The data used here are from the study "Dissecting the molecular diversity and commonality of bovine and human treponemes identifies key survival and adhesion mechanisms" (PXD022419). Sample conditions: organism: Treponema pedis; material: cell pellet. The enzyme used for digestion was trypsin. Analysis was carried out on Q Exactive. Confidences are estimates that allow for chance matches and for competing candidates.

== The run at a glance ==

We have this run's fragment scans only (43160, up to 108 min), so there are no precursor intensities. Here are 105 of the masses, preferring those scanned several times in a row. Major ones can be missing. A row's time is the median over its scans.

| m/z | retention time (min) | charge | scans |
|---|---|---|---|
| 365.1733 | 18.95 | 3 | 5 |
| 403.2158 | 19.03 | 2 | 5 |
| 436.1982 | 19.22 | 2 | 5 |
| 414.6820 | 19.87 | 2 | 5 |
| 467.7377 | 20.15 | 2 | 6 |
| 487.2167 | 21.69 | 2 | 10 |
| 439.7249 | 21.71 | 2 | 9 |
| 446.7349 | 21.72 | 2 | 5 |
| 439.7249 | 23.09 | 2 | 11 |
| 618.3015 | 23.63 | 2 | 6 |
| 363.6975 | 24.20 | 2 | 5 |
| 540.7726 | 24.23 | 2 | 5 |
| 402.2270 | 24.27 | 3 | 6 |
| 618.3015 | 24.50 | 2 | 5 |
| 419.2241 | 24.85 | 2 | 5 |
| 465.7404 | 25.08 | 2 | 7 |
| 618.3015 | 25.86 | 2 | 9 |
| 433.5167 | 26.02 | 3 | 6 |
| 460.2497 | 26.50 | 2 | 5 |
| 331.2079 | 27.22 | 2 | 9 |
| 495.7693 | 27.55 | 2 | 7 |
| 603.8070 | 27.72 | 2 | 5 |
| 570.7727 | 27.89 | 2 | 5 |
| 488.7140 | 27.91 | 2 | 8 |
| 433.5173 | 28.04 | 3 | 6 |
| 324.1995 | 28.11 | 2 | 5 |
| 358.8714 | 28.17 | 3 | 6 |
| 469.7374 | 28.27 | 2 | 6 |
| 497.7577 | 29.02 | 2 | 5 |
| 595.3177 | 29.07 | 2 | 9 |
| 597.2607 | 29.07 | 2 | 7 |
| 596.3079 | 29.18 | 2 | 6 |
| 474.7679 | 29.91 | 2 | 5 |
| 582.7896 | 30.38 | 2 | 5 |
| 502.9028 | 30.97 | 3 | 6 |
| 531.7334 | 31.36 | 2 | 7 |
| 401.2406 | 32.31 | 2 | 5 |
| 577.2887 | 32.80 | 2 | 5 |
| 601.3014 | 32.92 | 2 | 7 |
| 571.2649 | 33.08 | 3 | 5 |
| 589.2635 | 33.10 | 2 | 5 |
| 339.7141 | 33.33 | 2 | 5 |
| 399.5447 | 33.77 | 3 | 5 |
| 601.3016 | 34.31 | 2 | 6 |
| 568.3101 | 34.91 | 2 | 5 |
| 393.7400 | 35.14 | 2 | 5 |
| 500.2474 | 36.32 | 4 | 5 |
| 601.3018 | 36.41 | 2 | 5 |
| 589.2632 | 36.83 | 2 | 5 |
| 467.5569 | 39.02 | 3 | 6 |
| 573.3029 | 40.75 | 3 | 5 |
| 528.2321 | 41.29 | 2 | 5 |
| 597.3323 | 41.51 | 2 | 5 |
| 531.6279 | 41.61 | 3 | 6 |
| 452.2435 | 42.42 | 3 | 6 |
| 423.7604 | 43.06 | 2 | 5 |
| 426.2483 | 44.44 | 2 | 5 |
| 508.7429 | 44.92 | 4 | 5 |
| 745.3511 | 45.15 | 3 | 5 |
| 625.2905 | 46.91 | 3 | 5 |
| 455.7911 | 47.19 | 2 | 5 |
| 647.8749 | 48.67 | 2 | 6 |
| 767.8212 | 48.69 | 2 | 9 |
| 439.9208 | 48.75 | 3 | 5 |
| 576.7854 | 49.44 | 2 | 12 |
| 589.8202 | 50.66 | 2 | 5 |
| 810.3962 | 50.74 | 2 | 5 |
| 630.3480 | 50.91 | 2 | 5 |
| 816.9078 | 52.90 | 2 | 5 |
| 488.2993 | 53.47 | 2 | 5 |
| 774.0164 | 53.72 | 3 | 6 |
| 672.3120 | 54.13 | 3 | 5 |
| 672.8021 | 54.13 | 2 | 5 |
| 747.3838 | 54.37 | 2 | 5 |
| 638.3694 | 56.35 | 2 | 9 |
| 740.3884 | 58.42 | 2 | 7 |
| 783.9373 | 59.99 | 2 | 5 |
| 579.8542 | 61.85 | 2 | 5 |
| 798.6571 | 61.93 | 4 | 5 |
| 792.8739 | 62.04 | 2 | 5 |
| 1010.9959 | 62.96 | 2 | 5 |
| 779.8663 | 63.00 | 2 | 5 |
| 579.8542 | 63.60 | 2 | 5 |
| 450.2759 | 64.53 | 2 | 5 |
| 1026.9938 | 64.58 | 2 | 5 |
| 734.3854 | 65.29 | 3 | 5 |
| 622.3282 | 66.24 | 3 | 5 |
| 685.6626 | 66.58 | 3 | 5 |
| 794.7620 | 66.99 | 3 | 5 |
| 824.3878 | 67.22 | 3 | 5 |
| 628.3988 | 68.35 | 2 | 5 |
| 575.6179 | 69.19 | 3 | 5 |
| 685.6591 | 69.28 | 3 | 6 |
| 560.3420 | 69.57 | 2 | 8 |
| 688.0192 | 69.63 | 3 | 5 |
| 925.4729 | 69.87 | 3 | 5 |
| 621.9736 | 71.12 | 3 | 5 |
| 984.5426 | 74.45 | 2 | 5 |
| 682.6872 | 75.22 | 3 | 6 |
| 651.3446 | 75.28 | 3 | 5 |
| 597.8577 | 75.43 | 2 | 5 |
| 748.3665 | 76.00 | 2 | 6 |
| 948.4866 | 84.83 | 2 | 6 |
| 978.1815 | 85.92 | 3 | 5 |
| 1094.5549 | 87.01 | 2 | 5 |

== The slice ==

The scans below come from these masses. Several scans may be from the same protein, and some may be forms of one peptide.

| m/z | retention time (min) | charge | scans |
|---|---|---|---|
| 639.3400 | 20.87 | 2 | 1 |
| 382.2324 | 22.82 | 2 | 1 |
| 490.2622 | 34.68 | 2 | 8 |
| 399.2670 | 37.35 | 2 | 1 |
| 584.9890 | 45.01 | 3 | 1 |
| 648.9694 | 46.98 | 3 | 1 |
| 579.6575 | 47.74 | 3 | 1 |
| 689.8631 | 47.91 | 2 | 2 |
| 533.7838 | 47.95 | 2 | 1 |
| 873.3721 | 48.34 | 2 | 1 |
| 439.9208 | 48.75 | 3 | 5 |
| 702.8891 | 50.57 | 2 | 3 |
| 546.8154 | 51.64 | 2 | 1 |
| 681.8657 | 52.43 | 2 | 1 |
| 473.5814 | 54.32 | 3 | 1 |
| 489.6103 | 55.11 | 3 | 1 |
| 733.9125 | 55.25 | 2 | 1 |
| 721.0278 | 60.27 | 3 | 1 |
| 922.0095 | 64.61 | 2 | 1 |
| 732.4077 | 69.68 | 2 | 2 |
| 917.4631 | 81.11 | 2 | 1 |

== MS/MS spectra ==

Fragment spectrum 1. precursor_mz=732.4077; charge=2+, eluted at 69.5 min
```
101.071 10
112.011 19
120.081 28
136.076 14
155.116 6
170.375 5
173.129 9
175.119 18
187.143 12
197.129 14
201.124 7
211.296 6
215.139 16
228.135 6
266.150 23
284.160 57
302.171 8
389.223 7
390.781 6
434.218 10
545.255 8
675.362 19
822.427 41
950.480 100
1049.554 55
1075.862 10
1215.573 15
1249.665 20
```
Matched peaks: 101.071 -> Q immonium, 120.081 -> F immonium, 173.129 -> int SL-CO, 175.119 -> y1, 187.143 -> a2, 197.129 -> b2-H2O, 201.124 -> int SL, 215.139 -> b2, 228.135 -> int VQ, 284.160 -> b3-H2O, 302.171 -> b3, 434.218 -> y4, 545.255 -> y5-NH3, 675.362 -> y6, 822.427 -> y7, 950.480 -> y8, 1049.554 -> y9, 1249.665 -> y11
Possible sequences: {"ITSLVQFLQGMAR": 0.99}
Protein: Methyl-accepting chemotaxis protein (TPE_0855, S6A391, Treponema pedis)

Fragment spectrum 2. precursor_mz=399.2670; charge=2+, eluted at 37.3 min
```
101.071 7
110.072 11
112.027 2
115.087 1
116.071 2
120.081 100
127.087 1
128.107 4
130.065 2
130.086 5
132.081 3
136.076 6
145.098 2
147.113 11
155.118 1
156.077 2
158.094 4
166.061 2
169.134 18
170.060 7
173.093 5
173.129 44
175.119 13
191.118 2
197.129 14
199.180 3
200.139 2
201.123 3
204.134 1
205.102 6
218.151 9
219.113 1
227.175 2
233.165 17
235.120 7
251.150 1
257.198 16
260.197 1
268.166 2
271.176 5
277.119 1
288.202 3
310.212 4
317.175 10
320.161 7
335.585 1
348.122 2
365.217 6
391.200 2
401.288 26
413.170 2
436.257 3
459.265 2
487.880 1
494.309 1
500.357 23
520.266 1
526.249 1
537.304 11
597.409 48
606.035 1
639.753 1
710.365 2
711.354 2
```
Matched peaks: 158.094 -> y1-NH3, 173.129 -> a2, 175.119 -> y1, 201.123 -> b2, 271.176 -> y2-NH3, 288.202 -> y2, 310.212 -> int PVI, 401.288 -> y3, 500.357 -> y4, 597.409 -> y5
Possible sequences: {"TVPVILR": 0.99}
Protein: ParB family partitioning protein (TPE_1032, S5ZZ76, Treponema pedis)

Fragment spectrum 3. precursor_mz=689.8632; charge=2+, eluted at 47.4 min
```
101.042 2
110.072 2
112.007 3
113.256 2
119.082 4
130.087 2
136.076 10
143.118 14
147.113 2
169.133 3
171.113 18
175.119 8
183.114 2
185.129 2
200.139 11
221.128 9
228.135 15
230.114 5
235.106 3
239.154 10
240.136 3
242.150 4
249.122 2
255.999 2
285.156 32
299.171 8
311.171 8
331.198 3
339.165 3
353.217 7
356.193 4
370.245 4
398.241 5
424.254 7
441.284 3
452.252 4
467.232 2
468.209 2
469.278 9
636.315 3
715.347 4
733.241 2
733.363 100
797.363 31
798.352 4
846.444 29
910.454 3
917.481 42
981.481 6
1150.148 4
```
Matched peaks: 136.076 -> Y immonium, 143.118 -> a2, 171.113 -> b2, 175.119 -> y1, 285.156 -> b3, 299.171 -> int NIA, 370.245 -> a4, 398.241 -> b4, 441.284 -> a5, 452.252 -> b5-NH3, 469.278 -> b5, 636.315 -> y6-CH4SO, 733.363 -> y7-CH4SO, 797.363 -> y7, 846.444 -> y8-CH4SO, 910.454 -> y8, 917.481 -> y9-CH4SO, 981.481 -> y9
Possible sequences: {"GLNIALPSGAYM[Oxidation]R": 0.99}
Protein: Metallo-beta-lactamase (TPE_2658, S5ZXD2, Treponema pedis)

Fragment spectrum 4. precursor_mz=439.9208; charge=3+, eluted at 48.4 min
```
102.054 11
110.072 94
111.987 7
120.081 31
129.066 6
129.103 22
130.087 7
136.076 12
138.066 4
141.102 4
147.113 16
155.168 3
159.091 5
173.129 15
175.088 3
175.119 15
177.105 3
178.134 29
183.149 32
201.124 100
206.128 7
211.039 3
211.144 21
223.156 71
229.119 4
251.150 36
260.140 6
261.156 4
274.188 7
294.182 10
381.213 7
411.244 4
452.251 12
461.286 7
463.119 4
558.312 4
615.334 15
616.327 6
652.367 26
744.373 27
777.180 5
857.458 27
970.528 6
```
Matched peaks: 102.054 -> E immonium, 110.072 -> H immonium, 120.081 -> F immonium, 175.119 -> y1, 183.149 -> int IP-CO, 206.128 -> y3^2, 211.144 -> int IP, 223.156 -> a2, 251.150 -> b2, 274.188 -> y2, 411.244 -> y3, 461.286 -> b4, 558.312 -> y4, 615.334 -> y5, 744.373 -> y6, 857.458 -> y7, 970.528 -> y8
Possible sequences: {"HIPLIEGFHVR": 0.99}
Protein: Metallo-beta-lactamase (TPE_2658, S5ZXD2, Treponema pedis)

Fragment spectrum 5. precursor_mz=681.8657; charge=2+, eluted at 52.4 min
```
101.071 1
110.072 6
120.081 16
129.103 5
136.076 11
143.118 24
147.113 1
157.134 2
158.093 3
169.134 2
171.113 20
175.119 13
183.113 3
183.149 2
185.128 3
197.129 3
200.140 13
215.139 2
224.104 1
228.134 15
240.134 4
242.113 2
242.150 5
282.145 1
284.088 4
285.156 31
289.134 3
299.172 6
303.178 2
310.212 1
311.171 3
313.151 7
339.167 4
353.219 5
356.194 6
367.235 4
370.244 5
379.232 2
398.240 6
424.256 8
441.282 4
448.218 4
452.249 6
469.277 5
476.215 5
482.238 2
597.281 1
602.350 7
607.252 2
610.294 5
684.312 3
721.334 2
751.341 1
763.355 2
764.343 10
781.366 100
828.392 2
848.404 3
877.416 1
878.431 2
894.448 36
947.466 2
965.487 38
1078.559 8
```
Relative to scan 3, this peptide measures about 16.00 Da lighter. Recurring here: that scan's b2, b3, b4, b5 and y1. Moved by the same mass: scan 3's y7 to 781.366, y8 to 894.448, y9 to 965.487.
Matched peaks: 136.076 -> Y immonium, 143.118 -> a2, 157.134 -> int IA-CO, 158.093 -> y1-NH3, 171.113 -> b2, 175.119 -> y1, 185.128 -> int IA, 200.140 -> int LN-CO, 224.104 -> int PSG-H2O, 228.134 -> int LN, 242.113 -> int PSG, 285.156 -> b3, 289.134 -> y2-NH3, 299.172 -> int NIA, 313.151 -> int PSGA, 370.244 -> a4, 398.240 -> b4, 441.282 -> a5, 452.249 -> b5-NH3, 469.277 -> b5, 476.215 -> int PSGAY, 597.281 -> y5, 607.252 -> int PSGAYM, 684.312 -> y6, 763.355 -> y7-H2O, 764.343 -> y7-NH3, 781.366 -> y7, 877.416 -> y8-NH3, 894.448 -> y8, 965.487 -> y9
Possible sequences: {"GLNIALPSGAYMR": 0.99}
Protein: Metallo-beta-lactamase (TPE_2658, S5ZXD2, Treponema pedis)

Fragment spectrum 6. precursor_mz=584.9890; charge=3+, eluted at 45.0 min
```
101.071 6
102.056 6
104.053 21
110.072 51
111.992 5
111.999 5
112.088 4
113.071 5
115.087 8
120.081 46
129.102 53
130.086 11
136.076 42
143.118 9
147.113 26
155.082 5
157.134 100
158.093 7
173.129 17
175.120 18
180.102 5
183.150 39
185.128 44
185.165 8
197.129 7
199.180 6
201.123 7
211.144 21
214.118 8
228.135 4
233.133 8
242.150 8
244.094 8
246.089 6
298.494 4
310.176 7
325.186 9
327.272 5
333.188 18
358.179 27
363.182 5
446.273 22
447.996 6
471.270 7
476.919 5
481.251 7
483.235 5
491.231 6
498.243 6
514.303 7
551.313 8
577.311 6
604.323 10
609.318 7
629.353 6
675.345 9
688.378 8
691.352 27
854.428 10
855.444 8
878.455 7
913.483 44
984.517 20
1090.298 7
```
Matched peaks: 101.071 -> Q immonium, 104.053 -> M immonium, 110.072 -> H immonium, 129.102 -> y1-H2O, 130.086 -> y1-NH3, 136.076 -> Y immonium, 147.113 -> y1, 157.134 -> a2, 183.150 -> int PI-CO, 185.128 -> b2, 211.144 -> int PI, 228.135 -> int LN, 242.150 -> int GAI, 310.176 -> y2, 325.186 -> int LNP, 358.179 -> int PIM[Oxidation], 551.313 -> y5, 604.323 -> int PQHGAI, 688.378 -> y6, 913.483 -> y8, 984.517 -> y9
Possible sequences: {"ALNPIM[Oxidation]IAPQHGAIYK": 0.90}
Protein: Metallo-beta-lactamase (TPE_2658, S5ZXD2, Treponema pedis)

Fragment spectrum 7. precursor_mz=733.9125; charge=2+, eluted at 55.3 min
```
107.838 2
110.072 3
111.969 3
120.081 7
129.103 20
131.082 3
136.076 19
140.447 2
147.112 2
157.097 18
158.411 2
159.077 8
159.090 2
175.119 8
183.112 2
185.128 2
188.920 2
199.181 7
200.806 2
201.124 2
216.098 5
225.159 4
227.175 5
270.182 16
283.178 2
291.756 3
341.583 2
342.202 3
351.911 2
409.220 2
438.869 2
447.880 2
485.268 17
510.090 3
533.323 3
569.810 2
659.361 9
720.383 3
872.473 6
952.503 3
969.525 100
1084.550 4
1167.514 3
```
Matched peaks: 110.072 -> H immonium, 120.081 -> F immonium, 129.103 -> a2, 157.097 -> b2, 175.119 -> y1, 199.181 -> int LL-CO, 227.175 -> int LL, 270.182 -> b3, 342.202 -> int LLD, 409.220 -> y3, 485.268 -> y9^2, 659.361 -> y5, 872.473 -> y8, 952.503 -> y9-NH3, 969.525 -> y9, 1084.550 -> y10
Possible sequences: {"GVLLDPGGVHLFSR": 0.99}
Protein: Metallo-beta-lactamase (TPE_2658, S5ZXD2, Treponema pedis)

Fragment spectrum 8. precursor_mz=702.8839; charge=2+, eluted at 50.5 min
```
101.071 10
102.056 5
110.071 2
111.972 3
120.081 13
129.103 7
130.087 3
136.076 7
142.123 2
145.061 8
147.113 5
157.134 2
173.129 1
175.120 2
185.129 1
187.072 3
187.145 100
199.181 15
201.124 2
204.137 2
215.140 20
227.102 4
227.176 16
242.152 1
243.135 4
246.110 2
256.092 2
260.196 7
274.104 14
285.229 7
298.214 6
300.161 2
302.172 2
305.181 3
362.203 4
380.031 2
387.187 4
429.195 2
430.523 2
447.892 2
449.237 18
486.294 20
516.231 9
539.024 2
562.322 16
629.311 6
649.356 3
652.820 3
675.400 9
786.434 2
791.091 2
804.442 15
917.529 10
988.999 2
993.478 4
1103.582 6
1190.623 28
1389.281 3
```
Matched peaks: 102.056 -> E immonium, 129.103 -> y1-H2O, 130.087 -> y1-NH3, 145.061 -> int SG, 147.113 -> y1, 187.072 -> int GE, 187.145 -> a2, 199.181 -> int IL-CO, 201.124 -> y2-NH3, 215.140 -> b2, 227.176 -> int IL, 243.135 -> int EI, 256.092 -> int SGE-H2O, 274.104 -> int SGE, 302.172 -> b3, 305.181 -> y3, 362.203 -> y4, 387.187 -> int LSGE, 429.195 -> int GEIE, 449.237 -> y5, 562.322 -> y6, 675.400 -> y7, 786.434 -> y8-H2O, 804.442 -> y8, 917.529 -> y9, 1103.582 -> y11, 1190.623 -> y12
Possible sequences: {"TLSGEIEILSGSAK": 0.99}
Protein: Methyl-accepting chemotaxis protein (TPE_0855, S6A391, Treponema pedis)

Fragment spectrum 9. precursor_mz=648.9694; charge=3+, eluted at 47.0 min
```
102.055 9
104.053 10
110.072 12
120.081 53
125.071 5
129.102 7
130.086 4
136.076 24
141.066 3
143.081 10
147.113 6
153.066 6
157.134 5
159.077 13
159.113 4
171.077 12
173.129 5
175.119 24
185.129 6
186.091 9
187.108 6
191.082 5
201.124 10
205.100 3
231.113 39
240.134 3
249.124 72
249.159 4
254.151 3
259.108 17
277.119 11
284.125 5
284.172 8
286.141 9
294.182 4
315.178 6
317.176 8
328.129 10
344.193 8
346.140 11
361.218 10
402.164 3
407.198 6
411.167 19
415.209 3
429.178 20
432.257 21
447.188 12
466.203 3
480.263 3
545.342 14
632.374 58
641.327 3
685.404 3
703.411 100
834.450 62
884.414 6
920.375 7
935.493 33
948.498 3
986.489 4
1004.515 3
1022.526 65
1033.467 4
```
Matched peaks: 102.055 -> E immonium, 110.072 -> H immonium, 129.102 -> y1-H2O, 130.086 -> y1-NH3, 136.076 -> Y immonium, 147.113 -> y1, 159.077 -> a2, 284.172 -> y2, 920.375 -> y7, 1033.467 -> y8
Possible sequences: {"DANNIDGIVLYEDNDHK": 0.45}
Protein: Metallo-beta-lactamase (TPE_2658, S5ZXD2, Treponema pedis), if the peptide is right
Probable second peptide in the scan: EFSTMASLASVR (2+, m/z 649.83): 175.119 -> y1, 277.119 -> b2, 361.218 -> y3, 432.257 -> y4, 545.342 -> y5, 632.374 -> y6, 703.411 -> y7, 834.450 -> y8, 935.493 -> y9, 1022.526 -> y10

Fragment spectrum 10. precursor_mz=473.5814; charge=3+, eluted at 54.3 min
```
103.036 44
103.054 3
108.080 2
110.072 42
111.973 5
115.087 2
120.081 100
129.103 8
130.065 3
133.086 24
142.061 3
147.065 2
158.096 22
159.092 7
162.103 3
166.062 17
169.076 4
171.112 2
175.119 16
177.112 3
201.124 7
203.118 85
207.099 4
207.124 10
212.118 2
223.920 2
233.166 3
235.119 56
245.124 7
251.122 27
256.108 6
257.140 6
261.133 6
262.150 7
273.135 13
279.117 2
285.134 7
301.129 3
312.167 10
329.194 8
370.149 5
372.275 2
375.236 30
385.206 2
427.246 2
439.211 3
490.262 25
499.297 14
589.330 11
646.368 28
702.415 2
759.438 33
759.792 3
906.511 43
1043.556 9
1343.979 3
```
Matched peaks: 110.072 -> H immonium, 120.081 -> F immonium, 171.112 -> int GI, 175.119 -> y1, 201.124 -> int IS, 207.124 -> int PH-CO, 235.119 -> int PH, 245.124 -> y2-NH3, 251.122 -> a2, 257.140 -> int HF-CO, 262.150 -> y2, 279.117 -> b2, 285.134 -> int HF, 375.236 -> y3, 439.211 -> int PHFG, 490.262 -> y4, 589.330 -> y5, 702.415 -> y6, 759.438 -> y7, 906.511 -> y8, 1043.556 -> y9
Possible sequences: {"FMPHFGIVDISR": 0.99}
Protein: Metallo-beta-lactamase (TPE_2658, S5ZXD2, Treponema pedis)

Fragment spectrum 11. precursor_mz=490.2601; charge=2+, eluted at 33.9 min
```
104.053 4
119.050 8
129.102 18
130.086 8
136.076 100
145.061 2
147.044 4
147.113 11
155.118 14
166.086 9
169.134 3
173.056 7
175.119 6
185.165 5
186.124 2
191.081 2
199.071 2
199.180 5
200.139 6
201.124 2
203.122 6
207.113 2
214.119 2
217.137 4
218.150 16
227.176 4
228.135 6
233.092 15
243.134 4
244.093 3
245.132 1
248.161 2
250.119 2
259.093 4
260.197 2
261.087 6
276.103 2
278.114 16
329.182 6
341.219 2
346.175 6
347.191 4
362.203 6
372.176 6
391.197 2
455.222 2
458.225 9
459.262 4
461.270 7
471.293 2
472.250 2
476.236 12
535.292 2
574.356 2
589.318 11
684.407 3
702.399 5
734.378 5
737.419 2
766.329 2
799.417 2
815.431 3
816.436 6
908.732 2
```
Matched peaks: 129.102 -> y1-H2O, 130.086 -> y1-NH3, 136.076 -> Y immonium, 147.113 -> y1, 199.180 -> int LI-CO, 200.139 -> y2-H2O, 201.124 -> y2-NH3, 218.150 -> y2, 227.176 -> int LI, 228.135 -> int NL, 243.134 -> int IE, 250.119 -> a2, 259.093 -> int EE, 261.087 -> b2-NH3, 278.114 -> b2, 329.182 -> y3-H2O, 341.219 -> int NLI, 347.191 -> y3, 372.176 -> int IEE, 391.197 -> b3, 458.225 -> y4-H2O, 476.236 -> y4, 589.318 -> y5, 702.399 -> y6, 799.417 -> y7-NH3, 816.436 -> y7
Possible sequences: {"YNLIEEAK": 0.99}
Protein: Methyl-accepting chemotaxis protein (TPE_0855, S6A391, Treponema pedis)

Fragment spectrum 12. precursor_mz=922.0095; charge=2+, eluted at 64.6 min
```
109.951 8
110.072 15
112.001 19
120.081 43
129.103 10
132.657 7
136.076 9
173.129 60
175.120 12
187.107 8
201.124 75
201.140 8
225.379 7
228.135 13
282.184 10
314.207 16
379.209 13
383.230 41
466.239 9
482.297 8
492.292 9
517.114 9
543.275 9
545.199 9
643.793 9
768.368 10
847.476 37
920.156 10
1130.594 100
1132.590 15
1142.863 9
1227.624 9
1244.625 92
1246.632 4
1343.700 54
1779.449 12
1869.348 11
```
Matched peaks: 120.081 -> F immonium, 173.129 -> a2, 175.120 -> y1, 187.107 -> int SV, 201.124 -> b2, 228.135 -> int QV, 314.207 -> b3, 379.209 -> y3, 383.230 -> b4-H2O, 482.297 -> b5-H2O, 492.292 -> y4, 847.476 -> y7, 1130.594 -> y10, 1227.624 -> y11-NH3, 1244.625 -> y11, 1343.700 -> y12
Possible sequences: {"SLLSVVNPADQQVLFGR": 0.99}
Protein: ParB family partitioning protein (TPE_1032, S5ZZ76, Treponema pedis)

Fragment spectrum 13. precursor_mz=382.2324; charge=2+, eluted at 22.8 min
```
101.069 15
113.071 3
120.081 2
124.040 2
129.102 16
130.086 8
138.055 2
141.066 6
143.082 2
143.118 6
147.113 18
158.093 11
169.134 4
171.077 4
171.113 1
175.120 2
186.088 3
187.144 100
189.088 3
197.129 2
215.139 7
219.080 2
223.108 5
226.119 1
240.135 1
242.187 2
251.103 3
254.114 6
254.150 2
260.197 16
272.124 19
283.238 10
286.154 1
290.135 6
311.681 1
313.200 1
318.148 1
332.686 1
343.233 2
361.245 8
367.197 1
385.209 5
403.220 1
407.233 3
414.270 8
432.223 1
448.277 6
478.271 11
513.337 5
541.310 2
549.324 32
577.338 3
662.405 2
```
Matched peaks: 129.102 -> y1-H2O, 130.086 -> y1-NH3, 147.113 -> y1, 171.077 -> int TS-H2O, 187.144 -> a2, 189.088 -> int TS, 197.129 -> b2-H2O, 215.139 -> b2, 242.187 -> y2-H2O, 260.197 -> y2, 272.124 -> int TST-H2O, 290.135 -> int TST, 343.233 -> y3-H2O, 361.245 -> y3, 385.209 -> b4-H2O, 403.220 -> b4, 448.277 -> y4, 549.324 -> y5, 662.405 -> y6
Possible sequences: {"TITSTLK": 0.95}
Protein: Methyl-accepting chemotaxis protein (TPE_0855, S6A391, Treponema pedis)

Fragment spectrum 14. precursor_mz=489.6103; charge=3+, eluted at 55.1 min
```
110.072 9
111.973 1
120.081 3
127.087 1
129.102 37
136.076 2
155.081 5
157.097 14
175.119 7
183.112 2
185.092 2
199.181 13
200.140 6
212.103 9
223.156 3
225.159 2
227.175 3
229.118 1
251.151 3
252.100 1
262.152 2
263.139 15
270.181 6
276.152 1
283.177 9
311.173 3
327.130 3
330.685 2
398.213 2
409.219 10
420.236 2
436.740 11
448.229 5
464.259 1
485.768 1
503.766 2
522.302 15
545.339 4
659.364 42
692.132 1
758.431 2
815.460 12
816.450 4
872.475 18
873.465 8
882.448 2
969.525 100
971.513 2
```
The same neutral mass as scan 7, at another charge and at about the same time. Shared peaks include scan 7's b2, b3, y1, y3, y5, y8 and y9.
Matched peaks: 110.072 -> H immonium, 120.081 -> F immonium, 127.087 -> int PG-CO, 129.102 -> a2, 155.081 -> int PG, 157.097 -> b2, 175.119 -> y1, 199.181 -> int LL-CO, 212.103 -> int PGG, 223.156 -> int HL-CO, 227.175 -> int LL, 229.118 -> int LD, 251.151 -> int HL, 262.152 -> y2, 270.181 -> b3, 311.173 -> int PGGV, 327.130 -> int DPGG, 409.219 -> y3, 436.740 -> y8^2, 448.229 -> int PGGVH, 464.259 -> b10-H2O^2, 522.302 -> y4, 659.364 -> y5, 758.431 -> y6, 815.460 -> y7, 872.475 -> y8, 969.525 -> y9
Possible sequences: {"GVLLDPGGVHLFSR": 0.99}
Protein: Metallo-beta-lactamase (TPE_2658, S5ZXD2, Treponema pedis)

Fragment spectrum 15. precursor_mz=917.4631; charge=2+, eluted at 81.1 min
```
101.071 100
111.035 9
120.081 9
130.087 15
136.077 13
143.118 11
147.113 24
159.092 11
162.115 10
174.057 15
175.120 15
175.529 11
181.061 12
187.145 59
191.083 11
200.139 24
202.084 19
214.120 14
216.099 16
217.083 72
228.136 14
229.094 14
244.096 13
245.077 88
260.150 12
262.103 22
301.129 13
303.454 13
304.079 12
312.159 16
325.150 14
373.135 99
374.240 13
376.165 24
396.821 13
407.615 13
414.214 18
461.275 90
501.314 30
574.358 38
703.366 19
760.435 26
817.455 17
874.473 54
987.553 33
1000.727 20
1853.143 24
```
Matched peaks: 101.071 -> Q immonium, 120.081 -> F immonium, 130.087 -> y1-NH3, 147.113 -> y1, 159.092 -> W immonium, 200.139 -> int QV-CO, 202.084 -> int SN, 214.120 -> int VN, 217.083 -> a2, 228.136 -> int QV, 229.094 -> int NN, 245.077 -> b2, 301.129 -> int NW, 373.135 -> b3, 374.240 -> y3, 376.165 -> int NNF, 414.214 -> int LNW, 461.275 -> y4, 574.358 -> y5, 760.435 -> y6, 874.473 -> y7, 987.553 -> y8
Possible sequences: {"DEQVNNFLNWISNLK": 0.99}
Protein: Metallo-beta-lactamase (TPE_2658, S5ZXD2, Treponema pedis)

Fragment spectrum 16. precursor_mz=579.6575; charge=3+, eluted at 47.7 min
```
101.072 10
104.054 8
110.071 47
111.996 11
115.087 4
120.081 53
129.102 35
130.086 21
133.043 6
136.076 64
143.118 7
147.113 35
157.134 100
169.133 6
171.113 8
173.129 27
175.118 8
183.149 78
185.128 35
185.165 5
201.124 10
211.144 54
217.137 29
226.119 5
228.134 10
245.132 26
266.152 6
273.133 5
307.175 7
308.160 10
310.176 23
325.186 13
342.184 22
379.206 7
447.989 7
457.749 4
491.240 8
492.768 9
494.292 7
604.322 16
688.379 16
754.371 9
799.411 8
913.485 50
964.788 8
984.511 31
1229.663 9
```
Against scan 6, this peptide measures about 15.99 Da lighter. The peaks in common include that scan's b2, y1, y2, y6, y8 and y9.
Matched peaks: 101.072 -> Q immonium, 104.054 -> M immonium, 110.071 -> H immonium, 129.102 -> y1-H2O, 130.086 -> y1-NH3, 136.076 -> Y immonium, 147.113 -> y1, 157.134 -> a2, 183.149 -> int PI-CO, 185.128 -> b2, 211.144 -> int PI, 217.137 -> int IM-CO, 226.119 -> int PQ, 228.134 -> int LN, 245.132 -> int IM, 310.176 -> y2, 325.186 -> int LNP, 342.184 -> int PIM, 379.206 -> int HGAI, 491.240 -> int PQHGA, 492.768 -> y9^2, 494.292 -> y4, 604.322 -> int PQHGAI, 688.379 -> y6, 799.411 -> y7-NH3, 913.485 -> y8, 984.511 -> y9
Possible sequences: {"ALNPIMIAPQHGAIYK": 0.90}
Protein: Metallo-beta-lactamase (TPE_2658, S5ZXD2, Treponema pedis)

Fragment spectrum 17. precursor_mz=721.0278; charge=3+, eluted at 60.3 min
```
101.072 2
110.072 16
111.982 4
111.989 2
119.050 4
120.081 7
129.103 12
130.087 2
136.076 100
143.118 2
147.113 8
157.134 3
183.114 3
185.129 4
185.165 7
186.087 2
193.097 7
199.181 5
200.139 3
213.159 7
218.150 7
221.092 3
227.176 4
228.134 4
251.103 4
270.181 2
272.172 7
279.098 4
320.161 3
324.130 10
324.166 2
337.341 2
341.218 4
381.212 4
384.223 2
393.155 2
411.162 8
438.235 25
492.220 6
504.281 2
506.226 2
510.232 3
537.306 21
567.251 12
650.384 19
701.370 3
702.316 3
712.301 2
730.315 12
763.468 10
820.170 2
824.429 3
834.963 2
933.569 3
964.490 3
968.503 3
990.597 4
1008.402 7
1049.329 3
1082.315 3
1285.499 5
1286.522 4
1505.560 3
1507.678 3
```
Matched peaks: 110.072 -> H immonium, 129.103 -> y1-H2O, 130.087 -> y1-NH3, 136.076 -> Y immonium, 147.113 -> y1, 185.165 -> int IV-CO, 193.097 -> int GY-CO, 199.181 -> int LI-CO, 200.139 -> y2-H2O, 213.159 -> int IV, 218.150 -> y2, 221.092 -> int GY, 227.176 -> int LI, 228.134 -> int GGL, 251.103 -> int YD-CO, 270.181 -> int IVG, 279.098 -> int YD, 320.161 -> int VGY, 324.130 -> b3, 324.166 -> int HSV, 341.218 -> int GGLI, 381.212 -> y3, 393.155 -> b4-H2O, 411.162 -> b4, 438.235 -> y4, 492.220 -> b5-H2O, 510.232 -> b5, 537.306 -> y5, 567.251 -> b6, 650.384 -> y6, 702.316 -> a7, 712.301 -> b7-H2O, 730.315 -> b7, 763.468 -> y7, 933.569 -> y9, 990.597 -> y10, 1008.402 -> b9, 1285.499 -> b12
Possible sequences: {"DAHSVGYYDYGGLIIVGYAK": 0.99}
Protein: Methyl-accepting chemotaxis protein (TPE_0855, S6A391, Treponema pedis)

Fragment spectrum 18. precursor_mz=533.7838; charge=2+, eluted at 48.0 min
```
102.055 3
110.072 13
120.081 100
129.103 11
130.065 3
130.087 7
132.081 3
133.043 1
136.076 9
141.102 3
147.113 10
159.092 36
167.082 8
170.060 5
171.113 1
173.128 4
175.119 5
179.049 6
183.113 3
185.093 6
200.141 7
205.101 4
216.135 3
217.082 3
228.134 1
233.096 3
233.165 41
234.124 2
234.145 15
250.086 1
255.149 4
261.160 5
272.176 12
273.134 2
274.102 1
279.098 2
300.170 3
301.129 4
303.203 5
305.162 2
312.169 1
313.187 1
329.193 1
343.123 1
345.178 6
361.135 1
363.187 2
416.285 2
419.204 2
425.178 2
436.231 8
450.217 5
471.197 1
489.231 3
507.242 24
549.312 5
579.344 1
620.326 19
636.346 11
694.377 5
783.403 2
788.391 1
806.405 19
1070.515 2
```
Matched peaks: 102.055 -> E immonium, 120.081 -> F immonium, 129.103 -> y1-H2O, 130.087 -> y1-NH3, 147.113 -> y1, 159.092 -> W immonium, 171.113 -> int LG, 216.135 -> y2-H2O, 217.082 -> int SE, 233.165 -> a2, 234.145 -> y2, 261.160 -> b2, 272.176 -> int IW-CO, 274.102 -> int GSE, 300.170 -> int IW, 345.178 -> y3-H2O, 361.135 -> int GSES, 363.187 -> y3, 450.217 -> y4, 489.231 -> y5-H2O, 507.242 -> y5, 620.326 -> y6, 788.391 -> y7-H2O, 806.405 -> y7
Possible sequences: {"FIWLGSESK": 0.99}
Protein: Metallo-beta-lactamase (TPE_2658, S5ZXD2, Treponema pedis)

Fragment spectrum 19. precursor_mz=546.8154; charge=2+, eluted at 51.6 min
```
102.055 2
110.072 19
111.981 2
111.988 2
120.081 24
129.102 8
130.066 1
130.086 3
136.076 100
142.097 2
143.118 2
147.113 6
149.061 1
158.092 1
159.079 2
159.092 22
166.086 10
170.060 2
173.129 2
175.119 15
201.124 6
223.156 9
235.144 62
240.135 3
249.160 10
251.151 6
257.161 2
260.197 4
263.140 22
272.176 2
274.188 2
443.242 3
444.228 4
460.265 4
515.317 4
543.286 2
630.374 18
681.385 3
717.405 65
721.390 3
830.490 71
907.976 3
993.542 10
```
Matched peaks: 136.076 -> Y immonium, 158.092 -> y1-NH3, 159.092 -> W immonium, 173.129 -> int IS-CO, 175.119 -> y1, 201.124 -> int IS, 235.144 -> a2, 257.161 -> y2-NH3, 263.140 -> b2, 274.188 -> y2, 443.242 -> y3-NH3, 444.228 -> int SGLW, 460.265 -> y3, 630.374 -> y5, 717.405 -> y6, 830.490 -> y7
Possible sequences: {"VYISGLWVR": 0.99}
Protein: Metallo-beta-lactamase (TPE_2658, S5ZXD2, Treponema pedis)

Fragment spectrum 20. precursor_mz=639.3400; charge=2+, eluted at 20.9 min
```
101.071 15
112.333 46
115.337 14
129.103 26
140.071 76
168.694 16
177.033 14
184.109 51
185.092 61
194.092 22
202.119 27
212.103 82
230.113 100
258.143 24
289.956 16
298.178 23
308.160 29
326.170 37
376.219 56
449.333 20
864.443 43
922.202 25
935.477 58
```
Matched peaks: 101.071 -> a1, 129.103 -> y1-H2O, 202.119 -> a2, 212.103 -> b2-H2O, 230.113 -> b2, 258.143 -> y2-NH3, 326.170 -> b3-NH3, 376.219 -> y3, 864.443 -> y8, 935.477 -> y9
Possible sequences: {"QTIATSNSVTQK": 0.90}
Protein: Methyl-accepting chemotaxis protein (TPE_0855, S6A391, Treponema pedis)

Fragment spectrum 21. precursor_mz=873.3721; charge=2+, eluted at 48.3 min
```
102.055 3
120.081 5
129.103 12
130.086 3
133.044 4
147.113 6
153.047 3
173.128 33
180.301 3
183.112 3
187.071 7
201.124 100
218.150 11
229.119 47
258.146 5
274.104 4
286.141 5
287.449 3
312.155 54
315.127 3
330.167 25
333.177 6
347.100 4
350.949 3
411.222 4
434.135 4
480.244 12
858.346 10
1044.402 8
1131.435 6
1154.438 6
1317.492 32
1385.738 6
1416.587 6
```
Matched peaks: 102.055 -> E immonium, 120.081 -> F immonium, 129.103 -> y1-H2O, 130.086 -> y1-NH3, 133.044 -> C(cam) immonium, 147.113 -> y1, 187.071 -> int GE, 201.124 -> a2, 218.150 -> y2, 229.119 -> b2, 258.146 -> int TVG, 274.104 -> int GES, 286.141 -> int VGE, 312.155 -> b3-H2O, 330.167 -> b3, 333.177 -> y3, 347.100 -> int GEC[Carbamidomethyl], 411.222 -> b4-H2O, 434.135 -> int SGEC[Carbamidomethyl], 480.244 -> y4, 858.346 -> y7, 1044.402 -> y9, 1131.435 -> y10, 1317.492 -> y12, 1416.587 -> y13
Possible sequences: {"DITVGESGEC[Carbamidomethyl]SMFDAK": 0.99}
Protein: Methyl-accepting chemotaxis protein (TPE_0855, S6A391, Treponema pedis)

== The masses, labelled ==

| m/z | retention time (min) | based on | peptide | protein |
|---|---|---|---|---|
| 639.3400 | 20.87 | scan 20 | QTIATSNSVTQK | Methyl-accepting chemotaxis protein (S6A391) |
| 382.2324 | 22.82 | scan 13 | TITSTLK | Methyl-accepting chemotaxis protein (S6A391) |
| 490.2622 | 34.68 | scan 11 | YNLIEEAK | Methyl-accepting chemotaxis protein (S6A391) |
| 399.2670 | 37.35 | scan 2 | TVPVILR | ParB family partitioning protein (S5ZZ76) |
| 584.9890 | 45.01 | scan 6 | ALNPIM[Oxidation]IAPQHGAIYK | Metallo-beta-lactamase (S5ZXD2) |
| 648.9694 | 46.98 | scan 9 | DANNIDGIVLYEDNDHK (only a guess) | Metallo-beta-lactamase (S5ZXD2), if the peptide is right |
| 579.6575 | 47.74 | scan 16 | ALNPIMIAPQHGAIYK | Metallo-beta-lactamase (S5ZXD2) |
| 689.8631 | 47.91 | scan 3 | GLNIALPSGAYM[Oxidation]R | Metallo-beta-lactamase (S5ZXD2) |
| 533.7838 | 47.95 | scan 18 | FIWLGSESK | Metallo-beta-lactamase (S5ZXD2) |
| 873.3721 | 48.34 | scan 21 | DITVGESGEC[Carbamidomethyl]SMFDAK | Methyl-accepting chemotaxis protein (S6A391) |
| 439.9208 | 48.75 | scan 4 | HIPLIEGFHVR | Metallo-beta-lactamase (S5ZXD2) |
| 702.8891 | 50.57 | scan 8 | TLSGEIEILSGSAK | Methyl-accepting chemotaxis protein (S6A391) |
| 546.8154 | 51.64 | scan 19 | VYISGLWVR | Metallo-beta-lactamase (S5ZXD2) |
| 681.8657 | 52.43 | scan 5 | GLNIALPSGAYMR | Metallo-beta-lactamase (S5ZXD2) |
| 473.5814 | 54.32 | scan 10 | FMPHFGIVDISR | Metallo-beta-lactamase (S5ZXD2) |
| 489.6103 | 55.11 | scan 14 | GVLLDPGGVHLFSR | Metallo-beta-lactamase (S5ZXD2) |
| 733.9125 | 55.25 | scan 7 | GVLLDPGGVHLFSR | Metallo-beta-lactamase (S5ZXD2) |
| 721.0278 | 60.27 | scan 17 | DAHSVGYYDYGGLIIVGYAK | Methyl-accepting chemotaxis protein (S6A391) |
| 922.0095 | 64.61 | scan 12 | SLLSVVNPADQQVLFGR | ParB family partitioning protein (S5ZZ76) |
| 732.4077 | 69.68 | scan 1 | ITSLVQFLQGMAR | Methyl-accepting chemotaxis protein (S6A391) |
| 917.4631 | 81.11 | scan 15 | DEQVNNFLNWISNLK | Metallo-beta-lactamase (S5ZXD2) |

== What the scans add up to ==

- Scans 1, 8, 11, 13, 17, 20 and 21: 7 peptides of Methyl-accepting chemotaxis protein (TPE_0855, S6A391, Treponema pedis). These scans cover residues 61-73, 185-200, 216-223, 242-261, 478-489 and 552-572 of its 695 residues.
- Scans 2 and 12: 2 peptides of ParB family partitioning protein (TPE_1032, S5ZZ76, Treponema pedis). These scans cover residues 103-109 and 193-209 of its 298 residues.
- Scans 3, 4, 5, 6, 7, 10, 14, 15, 16, 18 and 19: 8 peptides of Metallo-beta-lactamase (TPE_2658, S5ZXD2, Treponema pedis). These scans cover residues 20-28, 47-60, 101-121, 129-141, 189-199 and 216-246 of its 256 residues. Scan 9 may belong here too.